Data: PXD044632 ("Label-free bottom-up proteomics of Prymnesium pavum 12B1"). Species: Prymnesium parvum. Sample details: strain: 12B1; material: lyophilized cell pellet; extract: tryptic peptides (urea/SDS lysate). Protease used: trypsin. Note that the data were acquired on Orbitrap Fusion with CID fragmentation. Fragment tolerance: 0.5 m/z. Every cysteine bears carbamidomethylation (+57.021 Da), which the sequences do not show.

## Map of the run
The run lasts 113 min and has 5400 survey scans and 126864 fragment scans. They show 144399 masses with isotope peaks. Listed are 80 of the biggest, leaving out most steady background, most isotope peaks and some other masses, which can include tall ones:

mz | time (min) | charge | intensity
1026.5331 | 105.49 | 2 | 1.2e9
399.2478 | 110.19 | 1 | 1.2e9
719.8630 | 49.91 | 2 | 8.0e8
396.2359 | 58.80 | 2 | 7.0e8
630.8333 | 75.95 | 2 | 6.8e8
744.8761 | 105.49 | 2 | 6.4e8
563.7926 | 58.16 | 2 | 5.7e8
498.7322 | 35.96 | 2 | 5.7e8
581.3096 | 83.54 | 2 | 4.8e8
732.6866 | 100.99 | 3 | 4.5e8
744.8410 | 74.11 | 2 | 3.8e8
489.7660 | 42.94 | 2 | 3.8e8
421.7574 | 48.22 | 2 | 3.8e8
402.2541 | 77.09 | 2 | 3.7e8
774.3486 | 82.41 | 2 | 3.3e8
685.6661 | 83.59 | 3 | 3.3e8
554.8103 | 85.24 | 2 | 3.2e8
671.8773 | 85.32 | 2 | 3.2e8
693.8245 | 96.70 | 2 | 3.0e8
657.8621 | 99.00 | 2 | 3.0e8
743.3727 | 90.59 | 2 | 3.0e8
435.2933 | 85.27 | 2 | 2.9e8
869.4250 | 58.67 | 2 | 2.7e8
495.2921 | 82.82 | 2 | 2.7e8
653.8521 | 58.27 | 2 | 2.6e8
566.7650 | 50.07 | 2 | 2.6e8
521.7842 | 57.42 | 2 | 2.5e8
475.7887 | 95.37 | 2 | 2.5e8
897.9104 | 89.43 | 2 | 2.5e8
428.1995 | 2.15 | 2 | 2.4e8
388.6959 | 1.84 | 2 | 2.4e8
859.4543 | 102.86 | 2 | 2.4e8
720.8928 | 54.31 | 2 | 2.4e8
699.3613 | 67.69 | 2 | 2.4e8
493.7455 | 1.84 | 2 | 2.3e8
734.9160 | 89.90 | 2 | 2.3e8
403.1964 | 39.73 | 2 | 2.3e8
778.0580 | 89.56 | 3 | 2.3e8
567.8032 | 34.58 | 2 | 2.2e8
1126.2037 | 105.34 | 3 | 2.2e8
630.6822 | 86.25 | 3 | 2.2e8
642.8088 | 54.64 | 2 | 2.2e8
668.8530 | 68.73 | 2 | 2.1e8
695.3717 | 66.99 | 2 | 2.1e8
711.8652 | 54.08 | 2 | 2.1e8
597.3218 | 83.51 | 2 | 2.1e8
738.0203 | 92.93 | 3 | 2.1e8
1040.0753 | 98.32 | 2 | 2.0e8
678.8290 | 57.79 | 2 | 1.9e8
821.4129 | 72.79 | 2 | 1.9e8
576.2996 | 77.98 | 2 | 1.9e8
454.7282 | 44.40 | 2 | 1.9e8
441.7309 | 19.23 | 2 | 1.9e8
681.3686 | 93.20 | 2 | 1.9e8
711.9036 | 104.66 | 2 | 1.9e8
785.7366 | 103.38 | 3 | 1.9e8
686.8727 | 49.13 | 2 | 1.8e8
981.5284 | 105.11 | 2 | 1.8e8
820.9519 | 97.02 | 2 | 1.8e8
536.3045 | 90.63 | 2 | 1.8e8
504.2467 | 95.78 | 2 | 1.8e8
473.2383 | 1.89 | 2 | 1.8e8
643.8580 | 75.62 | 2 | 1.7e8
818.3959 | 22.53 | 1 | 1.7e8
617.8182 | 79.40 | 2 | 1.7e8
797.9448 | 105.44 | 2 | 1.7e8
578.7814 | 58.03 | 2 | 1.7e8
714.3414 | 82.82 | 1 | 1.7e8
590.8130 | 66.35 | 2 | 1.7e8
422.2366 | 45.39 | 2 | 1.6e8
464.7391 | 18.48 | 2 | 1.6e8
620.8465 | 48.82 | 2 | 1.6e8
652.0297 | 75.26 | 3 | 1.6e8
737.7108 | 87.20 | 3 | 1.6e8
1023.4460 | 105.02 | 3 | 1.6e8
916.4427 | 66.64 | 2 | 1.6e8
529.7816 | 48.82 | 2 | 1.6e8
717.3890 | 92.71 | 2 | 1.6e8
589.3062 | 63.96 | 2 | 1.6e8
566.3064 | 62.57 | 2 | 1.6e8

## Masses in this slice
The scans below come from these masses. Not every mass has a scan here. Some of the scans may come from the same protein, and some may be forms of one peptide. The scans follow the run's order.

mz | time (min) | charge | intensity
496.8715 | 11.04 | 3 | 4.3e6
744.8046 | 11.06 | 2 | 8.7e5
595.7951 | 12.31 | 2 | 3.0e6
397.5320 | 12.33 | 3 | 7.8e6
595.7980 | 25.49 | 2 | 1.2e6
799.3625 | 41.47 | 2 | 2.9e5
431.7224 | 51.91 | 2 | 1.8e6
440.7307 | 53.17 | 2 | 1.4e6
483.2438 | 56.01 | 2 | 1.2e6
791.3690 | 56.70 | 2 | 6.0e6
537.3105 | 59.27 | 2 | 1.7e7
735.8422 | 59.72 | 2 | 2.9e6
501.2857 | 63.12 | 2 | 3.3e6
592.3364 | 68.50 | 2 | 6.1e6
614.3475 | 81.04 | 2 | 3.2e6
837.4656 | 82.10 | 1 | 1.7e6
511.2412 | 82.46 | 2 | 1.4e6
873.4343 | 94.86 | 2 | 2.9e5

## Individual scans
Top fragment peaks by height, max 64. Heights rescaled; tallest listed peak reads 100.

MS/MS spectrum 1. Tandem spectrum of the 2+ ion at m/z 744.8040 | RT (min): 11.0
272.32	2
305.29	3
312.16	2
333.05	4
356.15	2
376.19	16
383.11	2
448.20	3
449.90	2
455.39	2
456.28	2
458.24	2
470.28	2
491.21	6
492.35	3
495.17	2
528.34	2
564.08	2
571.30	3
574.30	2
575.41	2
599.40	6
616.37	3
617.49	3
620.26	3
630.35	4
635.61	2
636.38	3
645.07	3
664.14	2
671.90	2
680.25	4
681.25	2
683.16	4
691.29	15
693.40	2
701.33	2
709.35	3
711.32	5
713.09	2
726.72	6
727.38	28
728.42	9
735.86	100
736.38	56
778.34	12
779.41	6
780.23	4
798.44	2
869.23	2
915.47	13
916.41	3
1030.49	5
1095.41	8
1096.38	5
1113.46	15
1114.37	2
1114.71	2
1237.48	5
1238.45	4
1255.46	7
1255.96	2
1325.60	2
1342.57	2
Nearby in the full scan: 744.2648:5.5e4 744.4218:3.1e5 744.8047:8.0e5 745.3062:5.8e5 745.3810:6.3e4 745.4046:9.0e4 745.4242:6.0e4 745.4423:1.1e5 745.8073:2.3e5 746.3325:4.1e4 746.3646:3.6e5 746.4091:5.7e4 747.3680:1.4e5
Call: EAEEDHSAEDAASK, 99%
Source protein: Uncharacterized protein (AB1Y20_019981, A0AB34JTT7)
Peak annotations:
272.32	2	n/a
305.29	3	y3
312.16	2	b3-H2O
333.05	4	n/a
356.15	2	n/a
376.19	16	y4
383.11	2	n/a
448.20	3	n/a
449.90	2	n/a
455.39	2	n/a
456.28	2	n/a
458.24	2	n/a
470.28	2	n/a
491.21	6	y5
492.35	3	n/a
495.17	2	n/a
528.34	2	n/a
564.08	2	n/a
571.30	3	n/a
574.30	2	b5
575.41	2	n/a
599.40	6	n/a
616.37	3	n/a
617.49	3	n/a
620.26	3	y6
630.35	4	n/a
635.61	2	n/a
636.38	3	n/a
645.07	3	n/a
664.14	2	n/a
671.90	2	n/a
680.25	4	y13++
681.25	2	n/a
683.16	4	a6
691.29	15	y7
693.40	2	n/a
701.33	2	n/a
709.35	3	n/a
711.32	5	b6
713.09	2	n/a
726.72	6	n/a
727.38	28	n/a
728.42	9	n/a
735.86	100	precursor-H2O++
736.38	56	n/a
778.34	12	y8
779.41	6	y8 13C
780.23	4	n/a
798.44	2	n/a
869.23	2	b8
915.47	13	y9
916.41	3	y9 13C
1030.49	5	y10
1095.41	8	b10-H2O
1096.38	5	n/a
1113.46	15	b10
1114.37	2	b10 13C
1114.71	2	n/a
1237.48	5	b12-H2O
1238.45	4	n/a
1255.46	7	b12
1255.96	2	n/a
1325.60	2	n/a
1342.57	2	n/a

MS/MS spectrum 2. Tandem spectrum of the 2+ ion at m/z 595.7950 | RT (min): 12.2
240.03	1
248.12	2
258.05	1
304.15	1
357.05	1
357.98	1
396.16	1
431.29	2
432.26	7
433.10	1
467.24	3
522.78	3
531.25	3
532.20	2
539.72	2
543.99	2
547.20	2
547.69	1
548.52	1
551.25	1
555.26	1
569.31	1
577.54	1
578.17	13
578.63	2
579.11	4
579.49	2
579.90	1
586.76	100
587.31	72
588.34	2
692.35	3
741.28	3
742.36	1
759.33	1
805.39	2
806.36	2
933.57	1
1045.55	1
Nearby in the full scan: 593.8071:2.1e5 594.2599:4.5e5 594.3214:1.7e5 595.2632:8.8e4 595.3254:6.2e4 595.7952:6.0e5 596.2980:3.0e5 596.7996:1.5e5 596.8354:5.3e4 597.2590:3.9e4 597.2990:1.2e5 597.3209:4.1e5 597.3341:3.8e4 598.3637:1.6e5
Call: EQKEEDAITK, 99%
Source protein: Uncharacterized protein (AB1Y20_019981, A0AB34JTT7)
Peak annotations:
240.03	1	n/a
248.12	2	y2
258.05	1	n/a
304.15	1	n/a
357.05	1	n/a
357.98	1	n/a
396.16	1	n/a
431.29	2	n/a
432.26	7	y4
433.10	1	y4 13C
467.24	3	y8++
522.78	3	n/a
531.25	3	y9++
532.20	2	n/a
539.72	2	n/a
543.99	2	n/a
547.20	2	y5
547.69	1	n/a
548.52	1	n/a
551.25	1	n/a
555.26	1	n/a
569.31	1	n/a
577.54	1	n/a
578.17	13	n/a
578.63	2	n/a
579.11	4	n/a
579.49	2	n/a
579.90	1	n/a
586.76	100	precursor-H2O++
587.31	72	n/a
588.34	2	n/a
692.35	3	n/a
741.28	3	b6-H2O
742.36	1	n/a
759.33	1	b6
805.39	2	y7
806.36	2	n/a
933.57	1	n/a
1045.55	1	n/a

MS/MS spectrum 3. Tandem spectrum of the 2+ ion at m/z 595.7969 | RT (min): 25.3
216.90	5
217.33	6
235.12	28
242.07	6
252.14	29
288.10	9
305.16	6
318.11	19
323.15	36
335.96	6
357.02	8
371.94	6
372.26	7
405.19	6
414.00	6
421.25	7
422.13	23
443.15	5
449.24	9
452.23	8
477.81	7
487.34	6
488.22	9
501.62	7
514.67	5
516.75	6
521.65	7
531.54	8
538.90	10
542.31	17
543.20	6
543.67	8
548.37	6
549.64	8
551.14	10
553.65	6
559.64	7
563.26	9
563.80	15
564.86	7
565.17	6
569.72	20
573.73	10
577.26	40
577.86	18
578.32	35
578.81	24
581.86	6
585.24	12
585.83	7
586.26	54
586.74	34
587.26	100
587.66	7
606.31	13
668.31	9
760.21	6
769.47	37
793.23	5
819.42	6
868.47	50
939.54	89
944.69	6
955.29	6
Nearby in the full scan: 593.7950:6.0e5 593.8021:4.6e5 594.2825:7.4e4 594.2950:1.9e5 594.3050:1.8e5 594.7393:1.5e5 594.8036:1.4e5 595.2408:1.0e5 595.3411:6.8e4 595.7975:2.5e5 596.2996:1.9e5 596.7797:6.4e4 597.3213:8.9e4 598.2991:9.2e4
Call: NHAVYYAGPAK, 99%
Source protein: fumarate hydratase (AB1Y20_002565, A0AB34J9P3)
Peak annotations:
216.90	5	n/a
217.33	6	n/a
235.12	28	b2-NH3
242.07	6	n/a
252.14	29	b2
288.10	9	n/a
305.16	6	b3-H2O
318.11	19	n/a
323.15	36	b3
335.96	6	n/a
357.02	8	n/a
371.94	6	n/a
372.26	7	y4
405.19	6	b4-NH3
414.00	6	n/a
421.25	7	n/a
422.13	23	b4
443.15	5	n/a
449.24	9	n/a
452.23	8	n/a
477.81	7	n/a
487.34	6	n/a
488.22	9	n/a
501.62	7	n/a
514.67	5	n/a
516.75	6	n/a
521.65	7	n/a
531.54	8	n/a
538.90	10	y10++
542.31	17	n/a
543.20	6	n/a
543.67	8	n/a
548.37	6	n/a
549.64	8	n/a
551.14	10	n/a
553.65	6	n/a
559.64	7	n/a
563.26	9	n/a
563.80	15	n/a
564.86	7	n/a
565.17	6	n/a
569.72	20	n/a
573.73	10	n/a
577.26	40	n/a
577.86	18	n/a
578.32	35	n/a
578.81	24	n/a
581.86	6	n/a
585.24	12	b5
585.83	7	n/a
586.26	54	n/a
586.74	34	n/a
587.26	100	precursor-H2O++
587.66	7	n/a
606.31	13	y6
668.31	9	n/a
760.21	6	n/a
769.47	37	y7
793.23	5	n/a
819.42	6	b7
868.47	50	y8
939.54	89	y9
944.69	6	n/a
955.29	6	n/a

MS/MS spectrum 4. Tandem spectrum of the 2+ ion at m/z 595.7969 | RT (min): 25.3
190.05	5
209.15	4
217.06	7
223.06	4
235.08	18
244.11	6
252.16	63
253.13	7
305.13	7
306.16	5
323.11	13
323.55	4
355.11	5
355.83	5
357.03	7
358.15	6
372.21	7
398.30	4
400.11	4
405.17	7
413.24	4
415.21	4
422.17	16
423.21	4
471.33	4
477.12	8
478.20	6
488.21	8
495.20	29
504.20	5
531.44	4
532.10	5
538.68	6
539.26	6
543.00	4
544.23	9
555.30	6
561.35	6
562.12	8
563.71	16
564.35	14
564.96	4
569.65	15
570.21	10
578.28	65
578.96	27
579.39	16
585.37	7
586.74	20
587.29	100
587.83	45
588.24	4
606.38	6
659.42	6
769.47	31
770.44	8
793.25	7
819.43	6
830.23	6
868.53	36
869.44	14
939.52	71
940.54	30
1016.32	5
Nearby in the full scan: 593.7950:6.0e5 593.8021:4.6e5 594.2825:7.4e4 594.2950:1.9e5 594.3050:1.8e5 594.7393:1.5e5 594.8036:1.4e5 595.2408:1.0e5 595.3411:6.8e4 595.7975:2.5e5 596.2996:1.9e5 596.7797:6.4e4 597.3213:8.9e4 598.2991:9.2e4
Same precursor as scan 3 and at about the same time. The peaks in common include scan 3's b4, b5, b7, y4, y6, y7, y8 and y9.
Call: NHAVYYAGPAK, 99%
Source protein: fumarate hydratase (AB1Y20_002565, A0AB34J9P3)
Peak annotations:
190.05	5	n/a
209.15	4	n/a
217.06	7	n/a
223.06	4	n/a
235.08	18	b2-NH3
244.11	6	n/a
252.16	63	b2
253.13	7	n/a
305.13	7	b3-H2O
306.16	5	n/a
323.11	13	b3
323.55	4	n/a
355.11	5	n/a
355.83	5	n/a
357.03	7	n/a
358.15	6	n/a
372.21	7	y4
398.30	4	n/a
400.11	4	n/a
405.17	7	b4-NH3
413.24	4	n/a
415.21	4	n/a
422.17	16	b4
423.21	4	b4 13C
471.33	4	n/a
477.12	8	n/a
478.20	6	n/a
488.21	8	n/a
495.20	29	n/a
504.20	5	n/a
531.44	4	n/a
532.10	5	n/a
538.68	6	n/a
539.26	6	n/a
543.00	4	n/a
544.23	9	n/a
555.30	6	n/a
561.35	6	n/a
562.12	8	n/a
563.71	16	n/a
564.35	14	n/a
564.96	4	n/a
569.65	15	n/a
570.21	10	n/a
578.28	65	n/a
578.96	27	n/a
579.39	16	n/a
585.37	7	b5
586.74	20	n/a
587.29	100	precursor-H2O++
587.83	45	n/a
588.24	4	n/a
606.38	6	y6
659.42	6	n/a
769.47	31	y7
770.44	8	y7 13C
793.25	7	n/a
819.43	6	b7
830.23	6	n/a
868.53	36	y8
869.44	14	y8 13C
939.52	71	y9
940.54	30	y9 13C
1016.32	5	n/a

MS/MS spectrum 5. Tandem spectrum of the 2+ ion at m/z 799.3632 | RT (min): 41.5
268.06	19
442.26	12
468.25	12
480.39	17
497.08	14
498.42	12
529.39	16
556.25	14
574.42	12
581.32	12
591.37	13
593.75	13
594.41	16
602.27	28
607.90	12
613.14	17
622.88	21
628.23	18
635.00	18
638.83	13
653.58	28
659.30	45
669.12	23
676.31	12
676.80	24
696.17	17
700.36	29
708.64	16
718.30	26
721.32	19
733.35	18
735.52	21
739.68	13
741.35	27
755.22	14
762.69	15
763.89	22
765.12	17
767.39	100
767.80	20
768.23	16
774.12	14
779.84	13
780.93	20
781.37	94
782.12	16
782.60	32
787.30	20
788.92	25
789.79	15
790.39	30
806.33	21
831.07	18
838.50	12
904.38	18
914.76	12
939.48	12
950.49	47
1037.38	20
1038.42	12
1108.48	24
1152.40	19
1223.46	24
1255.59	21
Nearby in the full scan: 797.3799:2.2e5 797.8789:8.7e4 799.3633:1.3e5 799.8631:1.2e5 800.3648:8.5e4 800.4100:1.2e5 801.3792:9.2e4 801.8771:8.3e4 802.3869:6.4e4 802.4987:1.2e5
Call: TPSGM(ox)ASGSFGPTTAGR, 99%
Source protein: fumarate hydratase (AB1Y20_002565, A0AB34J9P3)
Peak annotations:
268.06	19	b3-H2O
442.26	12	n/a
468.25	12	n/a
480.39	17	n/a
497.08	14	n/a
498.42	12	n/a
529.39	16	n/a
556.25	14	n/a
574.42	12	n/a
581.32	12	n/a
591.37	13	n/a
593.75	13	n/a
594.41	16	n/a
602.27	28	y6
607.90	12	n/a
613.14	17	n/a
622.88	21	n/a
628.23	18	y13++
635.00	18	n/a
638.83	13	n/a
653.58	28	n/a
659.30	45	y7
669.12	23	n/a
676.31	12	n/a
676.80	24	n/a
696.17	17	n/a
700.36	29	y15++
708.64	16	n/a
718.30	26	n/a
721.32	19	n/a
733.35	18	n/a
735.52	21	n/a
739.68	13	n/a
741.35	27	n/a
755.22	14	n/a
762.69	15	n/a
763.89	22	n/a
765.12	17	n/a
767.39	100	n/a
767.80	20	n/a
768.23	16	n/a
774.12	14	n/a
779.84	13	n/a
780.93	20	n/a
781.37	94	n/a
782.12	16	n/a
782.60	32	n/a
787.30	20	n/a
788.92	25	n/a
789.79	15	n/a
790.39	30	precursor-H2O++
806.33	21	y8
831.07	18	n/a
838.50	12	n/a
904.38	18	n/a
914.76	12	n/a
939.48	12	b10
950.49	47	y10
1037.38	20	y11
1038.42	12	y11 13C
1108.48	24	y12
1152.40	19	n/a
1223.46	24	n/a
1255.59	21	y13

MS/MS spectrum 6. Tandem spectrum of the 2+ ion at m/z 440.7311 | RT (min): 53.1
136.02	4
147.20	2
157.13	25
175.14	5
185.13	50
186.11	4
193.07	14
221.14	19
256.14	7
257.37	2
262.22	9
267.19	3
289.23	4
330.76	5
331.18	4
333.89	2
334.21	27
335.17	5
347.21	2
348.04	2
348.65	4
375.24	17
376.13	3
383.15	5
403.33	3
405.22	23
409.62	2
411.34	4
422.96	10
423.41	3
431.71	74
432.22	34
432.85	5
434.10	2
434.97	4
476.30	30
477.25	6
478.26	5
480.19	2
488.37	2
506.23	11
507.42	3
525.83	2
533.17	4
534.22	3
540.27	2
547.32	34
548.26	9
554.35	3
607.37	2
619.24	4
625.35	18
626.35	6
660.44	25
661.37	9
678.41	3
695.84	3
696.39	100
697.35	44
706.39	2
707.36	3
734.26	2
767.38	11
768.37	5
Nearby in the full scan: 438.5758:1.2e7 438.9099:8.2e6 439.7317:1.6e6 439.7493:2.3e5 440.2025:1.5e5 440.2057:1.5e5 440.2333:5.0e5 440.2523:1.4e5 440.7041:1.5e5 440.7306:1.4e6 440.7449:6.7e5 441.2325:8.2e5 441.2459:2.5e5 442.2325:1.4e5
Call: LAAFMAEK, 99%
Source protein: fumarate hydratase (AB1Y20_002565, A0AB34J9P3)
Peak annotations:
136.02	4	n/a
147.20	2	y1
157.13	25	a2
175.14	5	n/a
185.13	50	b2
186.11	4	n/a
193.07	14	n/a
221.14	19	n/a
256.14	7	b3
257.37	2	n/a
262.22	9	n/a
267.19	3	n/a
289.23	4	n/a
330.76	5	n/a
331.18	4	n/a
333.89	2	n/a
334.21	27	n/a
335.17	5	n/a
347.21	2	y3
348.04	2	n/a
348.65	4	n/a
375.24	17	a4 or y7-H2O++
376.13	3	n/a
383.15	5	n/a
403.33	3	b4
405.22	23	n/a
409.62	2	n/a
411.34	4	n/a
422.96	10	n/a
423.41	3	n/a
431.71	74	precursor-H2O++
432.22	34	n/a
432.85	5	n/a
434.10	2	n/a
434.97	4	n/a
476.30	30	n/a
477.25	6	n/a
478.26	5	n/a
480.19	2	n/a
488.37	2	n/a
506.23	11	a5
507.42	3	n/a
525.83	2	n/a
533.17	4	n/a
534.22	3	n/a
540.27	2	n/a
547.32	34	n/a
548.26	9	n/a
554.35	3	n/a
607.37	2	y5-H2O
619.24	4	n/a
625.35	18	y5
626.35	6	y5 13C
660.44	25	n/a
661.37	9	n/a
678.41	3	y6-H2O
695.84	3	n/a
696.39	100	y6
697.35	44	y6 13C
706.39	2	a7
707.36	3	n/a
734.26	2	b7
767.38	11	y7
768.37	5	y7 13C

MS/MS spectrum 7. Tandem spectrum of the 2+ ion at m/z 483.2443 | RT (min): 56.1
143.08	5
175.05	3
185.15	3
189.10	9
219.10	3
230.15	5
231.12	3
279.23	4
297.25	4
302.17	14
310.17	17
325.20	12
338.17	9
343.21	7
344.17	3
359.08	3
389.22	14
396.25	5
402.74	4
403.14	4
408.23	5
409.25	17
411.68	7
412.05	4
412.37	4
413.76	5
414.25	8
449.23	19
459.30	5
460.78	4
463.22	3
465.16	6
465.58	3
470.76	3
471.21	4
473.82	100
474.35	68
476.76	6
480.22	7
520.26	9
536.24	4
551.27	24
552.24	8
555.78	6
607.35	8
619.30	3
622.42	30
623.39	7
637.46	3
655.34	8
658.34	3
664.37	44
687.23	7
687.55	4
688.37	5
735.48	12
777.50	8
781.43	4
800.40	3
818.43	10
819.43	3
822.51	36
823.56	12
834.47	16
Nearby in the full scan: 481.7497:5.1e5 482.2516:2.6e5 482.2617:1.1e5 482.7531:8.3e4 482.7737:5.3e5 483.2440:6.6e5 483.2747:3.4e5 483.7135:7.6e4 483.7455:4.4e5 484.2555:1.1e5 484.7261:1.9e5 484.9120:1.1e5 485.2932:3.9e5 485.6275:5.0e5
Call: MGIGAQFGGK, 99%
Source protein: fumarate hydratase (AB1Y20_002565, A0AB34J9P3)
Peak annotations:
143.08	5	n/a
175.05	3	n/a
185.15	3	n/a
189.10	9	b2
219.10	3	n/a
230.15	5	n/a
231.12	3	n/a
279.23	4	n/a
297.25	4	n/a
302.17	14	b3
310.17	17	n/a
325.20	12	n/a
338.17	9	n/a
343.21	7	n/a
344.17	3	n/a
359.08	3	n/a
389.22	14	y8++
396.25	5	n/a
402.74	4	n/a
403.14	4	n/a
408.23	5	y4
409.25	17	n/a
411.68	7	n/a
412.05	4	n/a
412.37	4	n/a
413.76	5	n/a
414.25	8	n/a
449.23	19	n/a
459.30	5	n/a
460.78	4	n/a
463.22	3	n/a
465.16	6	n/a
465.58	3	n/a
470.76	3	n/a
471.21	4	n/a
473.82	100	precursor-H2O++
474.35	68	n/a
476.76	6	n/a
480.22	7	n/a
520.26	9	n/a
536.24	4	y5
551.27	24	n/a
552.24	8	n/a
555.78	6	n/a
607.35	8	y6
619.30	3	n/a
622.42	30	n/a
623.39	7	n/a
637.46	3	n/a
655.34	8	n/a
658.34	3	n/a
664.37	44	y7
687.23	7	n/a
687.55	4	n/a
688.37	5	n/a
735.48	12	n/a
777.50	8	y8
781.43	4	n/a
800.40	3	n/a
818.43	10	n/a
819.43	3	b9
822.51	36	n/a
823.56	12	n/a
834.47	16	y9

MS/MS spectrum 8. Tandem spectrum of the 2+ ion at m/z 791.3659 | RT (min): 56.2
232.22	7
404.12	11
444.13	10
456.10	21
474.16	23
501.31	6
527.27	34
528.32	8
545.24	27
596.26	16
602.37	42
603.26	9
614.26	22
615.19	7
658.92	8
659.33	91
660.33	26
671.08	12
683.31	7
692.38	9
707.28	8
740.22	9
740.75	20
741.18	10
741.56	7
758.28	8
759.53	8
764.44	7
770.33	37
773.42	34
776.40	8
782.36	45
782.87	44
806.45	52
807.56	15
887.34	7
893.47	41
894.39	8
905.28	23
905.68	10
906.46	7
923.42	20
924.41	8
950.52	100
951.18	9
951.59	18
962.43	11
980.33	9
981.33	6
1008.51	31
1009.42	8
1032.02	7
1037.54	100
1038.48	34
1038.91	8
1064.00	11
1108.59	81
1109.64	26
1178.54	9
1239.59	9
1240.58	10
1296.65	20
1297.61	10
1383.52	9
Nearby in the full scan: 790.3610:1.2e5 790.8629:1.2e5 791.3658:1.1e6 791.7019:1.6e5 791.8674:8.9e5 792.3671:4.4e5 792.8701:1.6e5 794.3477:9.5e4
Against scan 5, the neutral mass is about 15.99 Da lighter. The peaks in common include scan 5's y6, y7, y8, y10, y11 and y12. Shifted by that mass, divided by the ion's charge: scan 5's b10 to 923.42, y13 to 1239.59, y15++ to 692.38.
Call: TPSGMASGSFGPTTAGR, 99%
Source protein: fumarate hydratase (AB1Y20_002565, A0AB34J9P3)
Peak annotations:
232.22	7	y2
404.12	11	y4 or y8++
444.13	10	n/a
456.10	21	n/a
474.16	23	b5
501.31	6	n/a
527.27	34	b6-H2O
528.32	8	b6-H2O 13C
545.24	27	b6
596.26	16	n/a
602.37	42	y6
603.26	9	y6 13C
614.26	22	b7-H2O
615.19	7	b7-H2O 13C
658.92	8	n/a
659.33	91	y7
660.33	26	y7 13C
671.08	12	n/a
683.31	7	y15-H2O++
692.38	9	y15++
707.28	8	n/a
740.22	9	n/a
740.75	20	n/a
741.18	10	y16++
741.56	7	n/a
758.28	8	b9-H2O
759.53	8	n/a
764.44	7	n/a
770.33	37	n/a
773.42	34	n/a
776.40	8	b9
782.36	45	precursor-H2O++
782.87	44	n/a
806.45	52	y8
807.56	15	y8 13C
887.34	7	n/a
893.47	41	y9
894.39	8	y9 13C
905.28	23	n/a
905.68	10	n/a
906.46	7	n/a
923.42	20	b10
924.41	8	b10 13C
950.52	100	y10
951.18	9	n/a
951.59	18	n/a
962.43	11	b11-H2O
980.33	9	b11
981.33	6	b11 13C
1008.51	31	n/a
1009.42	8	n/a
1032.02	7	n/a
1037.54	100	y11
1038.48	34	y11 13C
1038.91	8	n/a
1064.00	11	n/a
1108.59	81	y12
1109.64	26	y12 13C
1178.54	9	b13
1239.59	9	y13
1240.58	10	n/a
1296.65	20	y14
1297.61	10	y14 13C
1383.52	9	y15

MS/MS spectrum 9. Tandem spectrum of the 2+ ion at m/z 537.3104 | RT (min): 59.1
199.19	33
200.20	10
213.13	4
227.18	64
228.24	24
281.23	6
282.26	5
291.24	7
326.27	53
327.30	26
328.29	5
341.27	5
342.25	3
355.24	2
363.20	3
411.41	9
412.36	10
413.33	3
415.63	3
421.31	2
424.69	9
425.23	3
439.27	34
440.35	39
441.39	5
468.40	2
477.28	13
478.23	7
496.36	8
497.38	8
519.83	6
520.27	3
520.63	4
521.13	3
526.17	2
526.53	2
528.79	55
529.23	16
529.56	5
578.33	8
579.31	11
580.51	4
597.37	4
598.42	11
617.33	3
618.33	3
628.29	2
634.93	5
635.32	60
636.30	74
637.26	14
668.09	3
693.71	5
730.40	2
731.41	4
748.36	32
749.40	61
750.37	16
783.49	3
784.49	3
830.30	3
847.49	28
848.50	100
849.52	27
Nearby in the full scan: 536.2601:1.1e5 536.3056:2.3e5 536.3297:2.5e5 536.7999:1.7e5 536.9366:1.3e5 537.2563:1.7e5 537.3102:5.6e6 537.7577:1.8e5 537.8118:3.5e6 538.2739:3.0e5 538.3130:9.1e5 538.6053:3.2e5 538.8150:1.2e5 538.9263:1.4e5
Call: LLVLGTGESGK, 99%
Source protein: Uncharacterized protein (AB1Y20_019981, A0AB34JTT7)
Peak annotations:
199.19	33	a2
200.20	10	n/a
213.13	4	n/a
227.18	64	b2
228.24	24	n/a
281.23	6	n/a
282.26	5	n/a
291.24	7	y3
326.27	53	b3
327.30	26	n/a
328.29	5	n/a
341.27	5	n/a
342.25	3	n/a
355.24	2	n/a
363.20	3	n/a
411.41	9	a4
412.36	10	n/a
413.33	3	n/a
415.63	3	n/a
421.31	2	b4-H2O
424.69	9	n/a
425.23	3	n/a
439.27	34	b4
440.35	39	n/a
441.39	5	n/a
468.40	2	a5
477.28	13	y5
478.23	7	n/a
496.36	8	b5
497.38	8	n/a
519.83	6	n/a
520.27	3	n/a
520.63	4	n/a
521.13	3	n/a
526.17	2	n/a
526.53	2	n/a
528.79	55	precursor-H2O++
529.23	16	n/a
529.56	5	n/a
578.33	8	y6
579.31	11	b6-H2O
580.51	4	n/a
597.37	4	b6
598.42	11	n/a
617.33	3	y7-H2O
618.33	3	y7-NH3
628.29	2	n/a
634.93	5	n/a
635.32	60	y7
636.30	74	n/a
637.26	14	n/a
668.09	3	n/a
693.71	5	n/a
730.40	2	y8-H2O
731.41	4	y8-NH3
748.36	32	y8
749.40	61	n/a
750.37	16	n/a
783.49	3	b8
784.49	3	n/a
830.30	3	n/a
847.49	28	y9
848.50	100	n/a
849.52	27	n/a

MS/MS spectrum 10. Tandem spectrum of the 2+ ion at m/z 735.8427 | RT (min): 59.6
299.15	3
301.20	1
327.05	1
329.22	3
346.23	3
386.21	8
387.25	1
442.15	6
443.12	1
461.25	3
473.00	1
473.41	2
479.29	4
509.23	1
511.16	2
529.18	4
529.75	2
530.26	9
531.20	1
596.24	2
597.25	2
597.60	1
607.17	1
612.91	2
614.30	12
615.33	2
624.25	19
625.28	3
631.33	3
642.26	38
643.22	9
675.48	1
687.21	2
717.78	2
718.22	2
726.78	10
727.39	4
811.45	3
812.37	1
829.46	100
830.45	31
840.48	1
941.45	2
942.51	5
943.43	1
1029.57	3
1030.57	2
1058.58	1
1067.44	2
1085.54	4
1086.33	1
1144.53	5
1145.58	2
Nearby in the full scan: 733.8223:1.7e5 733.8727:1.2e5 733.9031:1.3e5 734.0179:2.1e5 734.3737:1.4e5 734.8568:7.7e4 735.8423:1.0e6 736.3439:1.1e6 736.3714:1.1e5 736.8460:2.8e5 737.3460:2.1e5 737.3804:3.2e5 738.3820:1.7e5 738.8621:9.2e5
Call: YYDSLPTTGSPGGR, 99%
Source protein: fumarate hydratase (AB1Y20_002565, A0AB34J9P3)
Peak annotations:
299.15	3	a2
301.20	1	n/a
327.05	1	n/a
329.22	3	n/a
346.23	3	n/a
386.21	8	y4
387.25	1	y4 13C
442.15	6	b3
443.12	1	b3 13C
461.25	3	n/a
473.00	1	n/a
473.41	2	y5
479.29	4	n/a
509.23	1	n/a
511.16	2	n/a
529.18	4	b4
529.75	2	n/a
530.26	9	y6
531.20	1	y6 13C
596.24	2	n/a
597.25	2	n/a
597.60	1	n/a
607.17	1	n/a
612.91	2	n/a
614.30	12	a5 or y7-NH3
615.33	2	n/a
624.25	19	b5-H2O
625.28	3	n/a
631.33	3	y7
642.26	38	b5
643.22	9	b5 13C
675.48	1	n/a
687.21	2	n/a
717.78	2	n/a
718.22	2	n/a
726.78	10	precursor-H2O++
727.39	4	n/a
811.45	3	y9-H2O
812.37	1	n/a
829.46	100	y9
830.45	31	y9 13C
840.48	1	n/a
941.45	2	b8
942.51	5	y10
943.43	1	y10 13C
1029.57	3	y11
1030.57	2	y11 13C
1058.58	1	n/a
1067.44	2	n/a
1085.54	4	b10
1086.33	1	n/a
1144.53	5	y12
1145.58	2	y12 13C

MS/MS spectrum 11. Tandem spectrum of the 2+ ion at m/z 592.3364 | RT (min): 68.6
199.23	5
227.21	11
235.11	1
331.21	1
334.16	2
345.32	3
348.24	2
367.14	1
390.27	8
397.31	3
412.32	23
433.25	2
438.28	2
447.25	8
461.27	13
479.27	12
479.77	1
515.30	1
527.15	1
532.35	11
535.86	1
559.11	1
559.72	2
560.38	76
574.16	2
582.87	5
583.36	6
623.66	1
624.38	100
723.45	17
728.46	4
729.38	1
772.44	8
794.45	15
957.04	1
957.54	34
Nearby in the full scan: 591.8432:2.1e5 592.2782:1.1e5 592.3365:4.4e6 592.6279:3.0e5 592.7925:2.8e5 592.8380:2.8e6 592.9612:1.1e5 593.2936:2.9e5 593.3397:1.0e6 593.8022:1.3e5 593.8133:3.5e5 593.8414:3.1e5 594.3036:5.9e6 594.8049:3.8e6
Call: ILYAVPDPPAK, 99%
Source protein: Uncharacterized protein (AB1Y20_019981, A0AB34JTT7)
Peak annotations:
199.23	5	a2
227.21	11	b2
235.11	1	n/a
331.21	1	n/a
334.16	2	n/a
345.32	3	n/a
348.24	2	n/a
367.14	1	n/a
390.27	8	b3
397.31	3	n/a
412.32	23	y4
433.25	2	a4
438.28	2	n/a
447.25	8	n/a
461.27	13	b4
479.27	12	y9++
479.77	1	n/a
515.30	1	n/a
527.15	1	n/a
532.35	11	a5
535.86	1	n/a
559.11	1	n/a
559.72	2	n/a
560.38	76	b5
574.16	2	n/a
582.87	5	n/a
583.36	6	precursor-H2O++
623.66	1	n/a
624.38	100	y6
723.45	17	y7
728.46	4	n/a
729.38	1	n/a
772.44	8	b7
794.45	15	y8
957.04	1	n/a
957.54	34	y9

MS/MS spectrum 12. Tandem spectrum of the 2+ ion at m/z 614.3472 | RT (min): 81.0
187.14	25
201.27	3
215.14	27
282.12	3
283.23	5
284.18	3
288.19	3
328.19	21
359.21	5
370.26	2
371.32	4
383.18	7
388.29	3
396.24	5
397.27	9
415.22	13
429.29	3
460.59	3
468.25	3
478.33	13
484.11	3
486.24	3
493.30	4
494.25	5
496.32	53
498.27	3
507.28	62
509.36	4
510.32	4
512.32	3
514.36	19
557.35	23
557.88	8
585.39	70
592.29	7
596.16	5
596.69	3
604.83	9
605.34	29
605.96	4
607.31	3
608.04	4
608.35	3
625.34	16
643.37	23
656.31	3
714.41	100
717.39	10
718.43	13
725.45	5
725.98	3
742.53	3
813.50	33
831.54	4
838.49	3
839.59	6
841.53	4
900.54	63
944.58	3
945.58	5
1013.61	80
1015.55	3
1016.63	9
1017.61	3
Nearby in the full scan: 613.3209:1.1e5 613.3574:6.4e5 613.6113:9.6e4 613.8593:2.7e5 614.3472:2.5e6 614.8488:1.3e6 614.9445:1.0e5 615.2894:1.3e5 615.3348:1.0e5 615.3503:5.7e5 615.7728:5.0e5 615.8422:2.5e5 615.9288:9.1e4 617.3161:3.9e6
Call: TILSVEPEALR, 99%
Source protein: fumarate hydratase (AB1Y20_002565, A0AB34J9P3)
Peak annotations:
187.14	25	a2
201.27	3	n/a
215.14	27	b2
282.12	3	n/a
283.23	5	n/a
284.18	3	n/a
288.19	3	y2
328.19	21	b3
359.21	5	y3
370.26	2	n/a
371.32	4	n/a
383.18	7	n/a
388.29	3	n/a
396.24	5	n/a
397.27	9	b4-H2O
415.22	13	b4
429.29	3	n/a
460.59	3	n/a
468.25	3	n/a
478.33	13	n/a
484.11	3	n/a
486.24	3	n/a
493.30	4	n/a
494.25	5	n/a
496.32	53	b5-H2O
498.27	3	n/a
507.28	62	y9++
509.36	4	n/a
510.32	4	n/a
512.32	3	n/a
514.36	19	b5
557.35	23	n/a
557.88	8	n/a
585.39	70	y5
592.29	7	n/a
596.16	5	n/a
596.69	3	n/a
604.83	9	n/a
605.34	29	precursor-H2O++
605.96	4	n/a
607.31	3	n/a
608.04	4	n/a
608.35	3	n/a
625.34	16	b6-H2O
643.37	23	b6
656.31	3	n/a
714.41	100	y6
717.39	10	n/a
718.43	13	n/a
725.45	5	n/a
725.98	3	n/a
742.53	3	n/a
813.50	33	y7
831.54	4	n/a
838.49	3	n/a
839.59	6	n/a
841.53	4	a8
900.54	63	y8
944.58	3	n/a
945.58	5	n/a
1013.61	80	y9
1015.55	3	n/a
1016.63	9	n/a
1017.61	3	n/a

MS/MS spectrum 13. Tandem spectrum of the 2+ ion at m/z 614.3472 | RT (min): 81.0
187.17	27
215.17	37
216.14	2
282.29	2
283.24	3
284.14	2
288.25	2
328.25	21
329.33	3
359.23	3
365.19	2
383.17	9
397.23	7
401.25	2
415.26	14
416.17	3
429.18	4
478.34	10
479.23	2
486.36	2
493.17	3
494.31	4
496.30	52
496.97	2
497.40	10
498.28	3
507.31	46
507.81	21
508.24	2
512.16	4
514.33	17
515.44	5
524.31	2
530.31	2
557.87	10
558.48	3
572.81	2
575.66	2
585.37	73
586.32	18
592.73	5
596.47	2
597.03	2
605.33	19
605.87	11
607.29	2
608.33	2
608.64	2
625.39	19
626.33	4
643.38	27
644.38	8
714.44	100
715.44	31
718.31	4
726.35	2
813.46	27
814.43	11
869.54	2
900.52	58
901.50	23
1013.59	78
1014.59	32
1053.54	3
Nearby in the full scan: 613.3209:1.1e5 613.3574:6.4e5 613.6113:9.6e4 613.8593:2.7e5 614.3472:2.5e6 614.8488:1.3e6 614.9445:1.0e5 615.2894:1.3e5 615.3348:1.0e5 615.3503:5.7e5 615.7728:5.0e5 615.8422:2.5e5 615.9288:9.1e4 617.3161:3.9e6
Same precursor as scan 12 and at about the same time. The peaks in common include scan 12's y2, y3, y5, y6, y7, y8, y9 and y9++.
Call: TILSVEPEALR, 99%
Source protein: fumarate hydratase (AB1Y20_002565, A0AB34J9P3)
Peak annotations:
187.17	27	a2
215.17	37	b2
216.14	2	n/a
282.29	2	n/a
283.24	3	n/a
284.14	2	n/a
288.25	2	y2
328.25	21	b3
329.33	3	n/a
359.23	3	y3
365.19	2	n/a
383.17	9	n/a
397.23	7	b4-H2O
401.25	2	n/a
415.26	14	b4
416.17	3	b4 13C
429.18	4	n/a
478.34	10	n/a
479.23	2	n/a
486.36	2	a5
493.17	3	n/a
494.31	4	n/a
496.30	52	b5-H2O
496.97	2	n/a
497.40	10	n/a
498.28	3	n/a
507.31	46	y9++
507.81	21	n/a
508.24	2	n/a
512.16	4	n/a
514.33	17	b5
515.44	5	b5 13C
524.31	2	n/a
530.31	2	n/a
557.87	10	n/a
558.48	3	n/a
572.81	2	n/a
575.66	2	n/a
585.37	73	y5
586.32	18	y5 13C
592.73	5	n/a
596.47	2	n/a
597.03	2	n/a
605.33	19	precursor-H2O++
605.87	11	n/a
607.29	2	n/a
608.33	2	n/a
608.64	2	n/a
625.39	19	b6-H2O
626.33	4	b6-H2O 13C
643.38	27	b6
644.38	8	b6 13C
714.44	100	y6
715.44	31	y6 13C
718.31	4	n/a
726.35	2	n/a
813.46	27	y7
814.43	11	y7 13C
869.54	2	b8
900.52	58	y8
901.50	23	y8 13C
1013.59	78	y9
1014.59	32	y9 13C
1053.54	3	b10

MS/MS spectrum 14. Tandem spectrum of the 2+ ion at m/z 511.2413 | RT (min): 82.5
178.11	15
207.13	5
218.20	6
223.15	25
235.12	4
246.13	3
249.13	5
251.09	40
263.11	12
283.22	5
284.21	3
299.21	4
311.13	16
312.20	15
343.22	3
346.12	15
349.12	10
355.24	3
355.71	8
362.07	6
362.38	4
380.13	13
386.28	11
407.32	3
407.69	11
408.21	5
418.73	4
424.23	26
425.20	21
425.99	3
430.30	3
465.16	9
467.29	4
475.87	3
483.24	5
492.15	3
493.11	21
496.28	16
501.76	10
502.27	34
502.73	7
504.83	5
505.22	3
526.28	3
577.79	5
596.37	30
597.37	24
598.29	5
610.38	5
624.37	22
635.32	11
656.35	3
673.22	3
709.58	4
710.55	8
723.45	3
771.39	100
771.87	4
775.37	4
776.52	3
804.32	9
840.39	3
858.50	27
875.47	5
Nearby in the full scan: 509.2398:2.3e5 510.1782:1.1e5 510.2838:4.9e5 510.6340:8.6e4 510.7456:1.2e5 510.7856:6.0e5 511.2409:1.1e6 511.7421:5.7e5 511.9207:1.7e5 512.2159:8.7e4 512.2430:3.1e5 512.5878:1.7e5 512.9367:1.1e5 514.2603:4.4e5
Call: YSFQFMAK, 99%
Source protein: fumarate hydratase (AB1Y20_002565, A0AB34J9P3)
Peak annotations:
178.11	15	n/a
207.13	5	n/a
218.20	6	y2
223.15	25	a2
235.12	4	n/a
246.13	3	n/a
249.13	5	n/a
251.09	40	b2
263.11	12	n/a
283.22	5	n/a
284.21	3	n/a
299.21	4	n/a
311.13	16	n/a
312.20	15	n/a
343.22	3	n/a
346.12	15	n/a
349.12	10	y3
355.24	3	n/a
355.71	8	n/a
362.07	6	n/a
362.38	4	n/a
380.13	13	b3-H2O
386.28	11	y6++
407.32	3	n/a
407.69	11	n/a
408.21	5	n/a
418.73	4	n/a
424.23	26	n/a
425.20	21	n/a
425.99	3	n/a
430.30	3	n/a
465.16	9	n/a
467.29	4	n/a
475.87	3	n/a
483.24	5	n/a
492.15	3	n/a
493.11	21	n/a
496.28	16	y4
501.76	10	n/a
502.27	34	precursor-H2O++
502.73	7	n/a
504.83	5	n/a
505.22	3	n/a
526.28	3	b4
577.79	5	n/a
596.37	30	n/a
597.37	24	n/a
598.29	5	n/a
610.38	5	n/a
624.37	22	y5
635.32	11	n/a
656.35	3	b5-NH3
673.22	3	b5
709.58	4	n/a
710.55	8	n/a
723.45	3	n/a
771.39	100	y6
771.87	4	n/a
775.37	4	n/a
776.52	3	n/a
804.32	9	b6
840.39	3	y7-H2O
858.50	27	y7
875.47	5	b7

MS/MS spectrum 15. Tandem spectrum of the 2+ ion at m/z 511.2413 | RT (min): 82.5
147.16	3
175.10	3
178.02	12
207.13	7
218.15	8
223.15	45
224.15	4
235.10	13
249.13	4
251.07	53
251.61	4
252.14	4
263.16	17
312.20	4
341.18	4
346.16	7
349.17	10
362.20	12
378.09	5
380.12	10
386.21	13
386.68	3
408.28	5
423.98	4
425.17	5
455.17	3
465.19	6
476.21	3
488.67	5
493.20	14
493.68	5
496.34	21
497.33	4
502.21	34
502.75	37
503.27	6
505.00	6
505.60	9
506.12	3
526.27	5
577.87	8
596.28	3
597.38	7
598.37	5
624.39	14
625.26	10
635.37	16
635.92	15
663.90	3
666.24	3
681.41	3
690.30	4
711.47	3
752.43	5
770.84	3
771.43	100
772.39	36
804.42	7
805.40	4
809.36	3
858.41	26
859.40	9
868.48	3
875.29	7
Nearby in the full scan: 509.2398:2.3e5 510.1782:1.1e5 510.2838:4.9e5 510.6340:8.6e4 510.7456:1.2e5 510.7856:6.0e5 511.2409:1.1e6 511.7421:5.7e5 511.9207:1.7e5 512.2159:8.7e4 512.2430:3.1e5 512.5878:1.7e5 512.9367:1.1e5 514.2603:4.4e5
The same precursor as scan 14 and at about the same time. Recurring here: scan 14's b6, y2, y3, y4, y5, y6, y6++ and y7.
Call: YSFQFMAK, 99%
Source protein: fumarate hydratase (AB1Y20_002565, A0AB34J9P3)
Peak annotations:
147.16	3	y1
175.10	3	n/a
178.02	12	n/a
207.13	7	n/a
218.15	8	y2
223.15	45	a2
224.15	4	n/a
235.10	13	n/a
249.13	4	n/a
251.07	53	b2
251.61	4	n/a
252.14	4	n/a
263.16	17	n/a
312.20	4	n/a
341.18	4	n/a
346.16	7	n/a
349.17	10	y3
362.20	12	n/a
378.09	5	n/a
380.12	10	b3-H2O
386.21	13	y6++
386.68	3	n/a
408.28	5	n/a
423.98	4	n/a
425.17	5	n/a
455.17	3	n/a
465.19	6	n/a
476.21	3	n/a
488.67	5	n/a
493.20	14	n/a
493.68	5	n/a
496.34	21	y4
497.33	4	y4 13C
502.21	34	precursor-H2O++
502.75	37	n/a
503.27	6	n/a
505.00	6	n/a
505.60	9	n/a
506.12	3	n/a
526.27	5	b4
577.87	8	n/a
596.28	3	n/a
597.38	7	n/a
598.37	5	n/a
624.39	14	y5
625.26	10	n/a
635.37	16	n/a
635.92	15	n/a
663.90	3	n/a
666.24	3	n/a
681.41	3	n/a
690.30	4	n/a
711.47	3	n/a
752.43	5	n/a
770.84	3	n/a
771.43	100	y6
772.39	36	y6 13C
804.42	7	b6
805.40	4	b6 13C
809.36	3	n/a
858.41	26	y7
859.40	9	y7 13C
868.48	3	n/a
875.29	7	n/a

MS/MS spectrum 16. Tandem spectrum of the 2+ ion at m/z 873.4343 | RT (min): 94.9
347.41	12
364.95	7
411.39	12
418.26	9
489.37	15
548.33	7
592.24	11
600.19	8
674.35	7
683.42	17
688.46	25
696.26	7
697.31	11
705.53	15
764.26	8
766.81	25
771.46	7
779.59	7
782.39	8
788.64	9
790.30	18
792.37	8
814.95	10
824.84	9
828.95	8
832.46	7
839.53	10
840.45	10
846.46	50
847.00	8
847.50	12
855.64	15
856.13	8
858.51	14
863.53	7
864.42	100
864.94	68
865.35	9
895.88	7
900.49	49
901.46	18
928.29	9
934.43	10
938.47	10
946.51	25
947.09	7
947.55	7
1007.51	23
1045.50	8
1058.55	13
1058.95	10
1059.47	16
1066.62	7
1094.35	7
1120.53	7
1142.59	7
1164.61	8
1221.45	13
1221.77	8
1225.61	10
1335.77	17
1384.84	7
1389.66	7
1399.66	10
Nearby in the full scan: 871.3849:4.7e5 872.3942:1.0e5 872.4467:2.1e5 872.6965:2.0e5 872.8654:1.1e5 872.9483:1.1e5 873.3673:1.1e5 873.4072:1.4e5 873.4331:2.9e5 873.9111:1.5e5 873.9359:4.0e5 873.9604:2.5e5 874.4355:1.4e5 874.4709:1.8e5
Call: (fo)-VLGINYGTPEGQAAAEK, 85%; or anything else, 15%
Source protein: Uncharacterized protein (AB1Y20_019981, A0AB34JTT7)
Peak annotations:
347.41	12	y3
364.95	7	n/a
411.39	12	b4
418.26	9	y4
489.37	15	y5
548.33	7	n/a
592.24	11	n/a
600.19	8	n/a
674.35	7	y7
683.42	17	n/a
688.46	25	b6
696.26	7	n/a
697.31	11	n/a
705.53	15	n/a
764.26	8	n/a
766.81	25	n/a
771.46	7	n/a
779.59	7	n/a
782.39	8	n/a
788.64	9	n/a
790.30	18	n/a
792.37	8	n/a
814.95	10	n/a
824.84	9	n/a
828.95	8	n/a
832.46	7	n/a
839.53	10	n/a
840.45	10	n/a
846.46	50	b8
847.00	8	n/a
847.50	12	n/a
855.64	15	n/a
856.13	8	n/a
858.51	14	n/a
863.53	7	n/a
864.42	100	precursor-H2O++
864.94	68	n/a
865.35	9	n/a
895.88	7	n/a
900.49	49	y9
901.46	18	y9 13C
928.29	9	n/a
934.43	10	n/a
938.47	10	n/a
946.51	25	n/a
947.09	7	n/a
947.55	7	n/a
1007.51	23	n/a
1045.50	8	n/a
1058.55	13	y11
1058.95	10	n/a
1059.47	16	n/a
1066.62	7	n/a
1094.35	7	n/a
1120.53	7	n/a
1142.59	7	n/a
1164.61	8	n/a
1221.45	13	n/a
1221.77	8	y12
1225.61	10	n/a
1335.77	17	y13
1384.84	7	n/a
1389.66	7	n/a
1399.66	10	b14

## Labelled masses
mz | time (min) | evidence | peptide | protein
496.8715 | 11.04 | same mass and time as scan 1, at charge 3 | EAEEDHSAEDAASK | Uncharacterized protein (A0AB34JTT7)
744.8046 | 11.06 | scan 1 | EAEEDHSAEDAASK | Uncharacterized protein (A0AB34JTT7)
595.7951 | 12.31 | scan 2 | EQKEEDAITK | Uncharacterized protein (A0AB34JTT7)
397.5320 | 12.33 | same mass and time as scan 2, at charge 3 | EQKEEDAITK | Uncharacterized protein (A0AB34JTT7)
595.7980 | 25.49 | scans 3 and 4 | NHAVYYAGPAK | fumarate hydratase (A0AB34J9P3)
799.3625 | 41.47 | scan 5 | TPSGM(ox)ASGSFGPTTAGR | fumarate hydratase (A0AB34J9P3)
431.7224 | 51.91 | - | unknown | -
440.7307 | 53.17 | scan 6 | LAAFMAEK | fumarate hydratase (A0AB34J9P3)
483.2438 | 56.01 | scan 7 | MGIGAQFGGK | fumarate hydratase (A0AB34J9P3)
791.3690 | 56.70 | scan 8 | TPSGMASGSFGPTTAGR | fumarate hydratase (A0AB34J9P3)
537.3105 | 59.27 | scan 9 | LLVLGTGESGK | Uncharacterized protein (A0AB34JTT7)
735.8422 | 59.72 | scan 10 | YYDSLPTTGSPGGR | fumarate hydratase (A0AB34J9P3)
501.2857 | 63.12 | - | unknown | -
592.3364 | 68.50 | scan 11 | ILYAVPDPPAK | Uncharacterized protein (A0AB34JTT7)
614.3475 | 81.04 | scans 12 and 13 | TILSVEPEALR | fumarate hydratase (A0AB34J9P3)
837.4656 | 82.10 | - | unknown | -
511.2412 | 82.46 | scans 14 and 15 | YSFQFMAK | fumarate hydratase (A0AB34J9P3)
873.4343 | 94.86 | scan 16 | (fo)-VLGINYGTPEGQAAAEK | Uncharacterized protein (A0AB34JTT7)

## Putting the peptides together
- Scans 1, 2, 9, 11 and 16: 5 peptides of Uncharacterized protein (AB1Y20_019981, A0AB34JTT7). These scans cover residues 8-21, 30-50, 59-69 and 91-107 of its 876 residues.
- Scans 3, 4, 5, 6, 7, 8, 10, 12, 13, 14 and 15: 7 peptides of fumarate hydratase (AB1Y20_002565, A0AB34J9P3). These scans cover residues 60-70, 200-207, 230-237, 274-287, 305-314 and 438-465 of its 564 residues.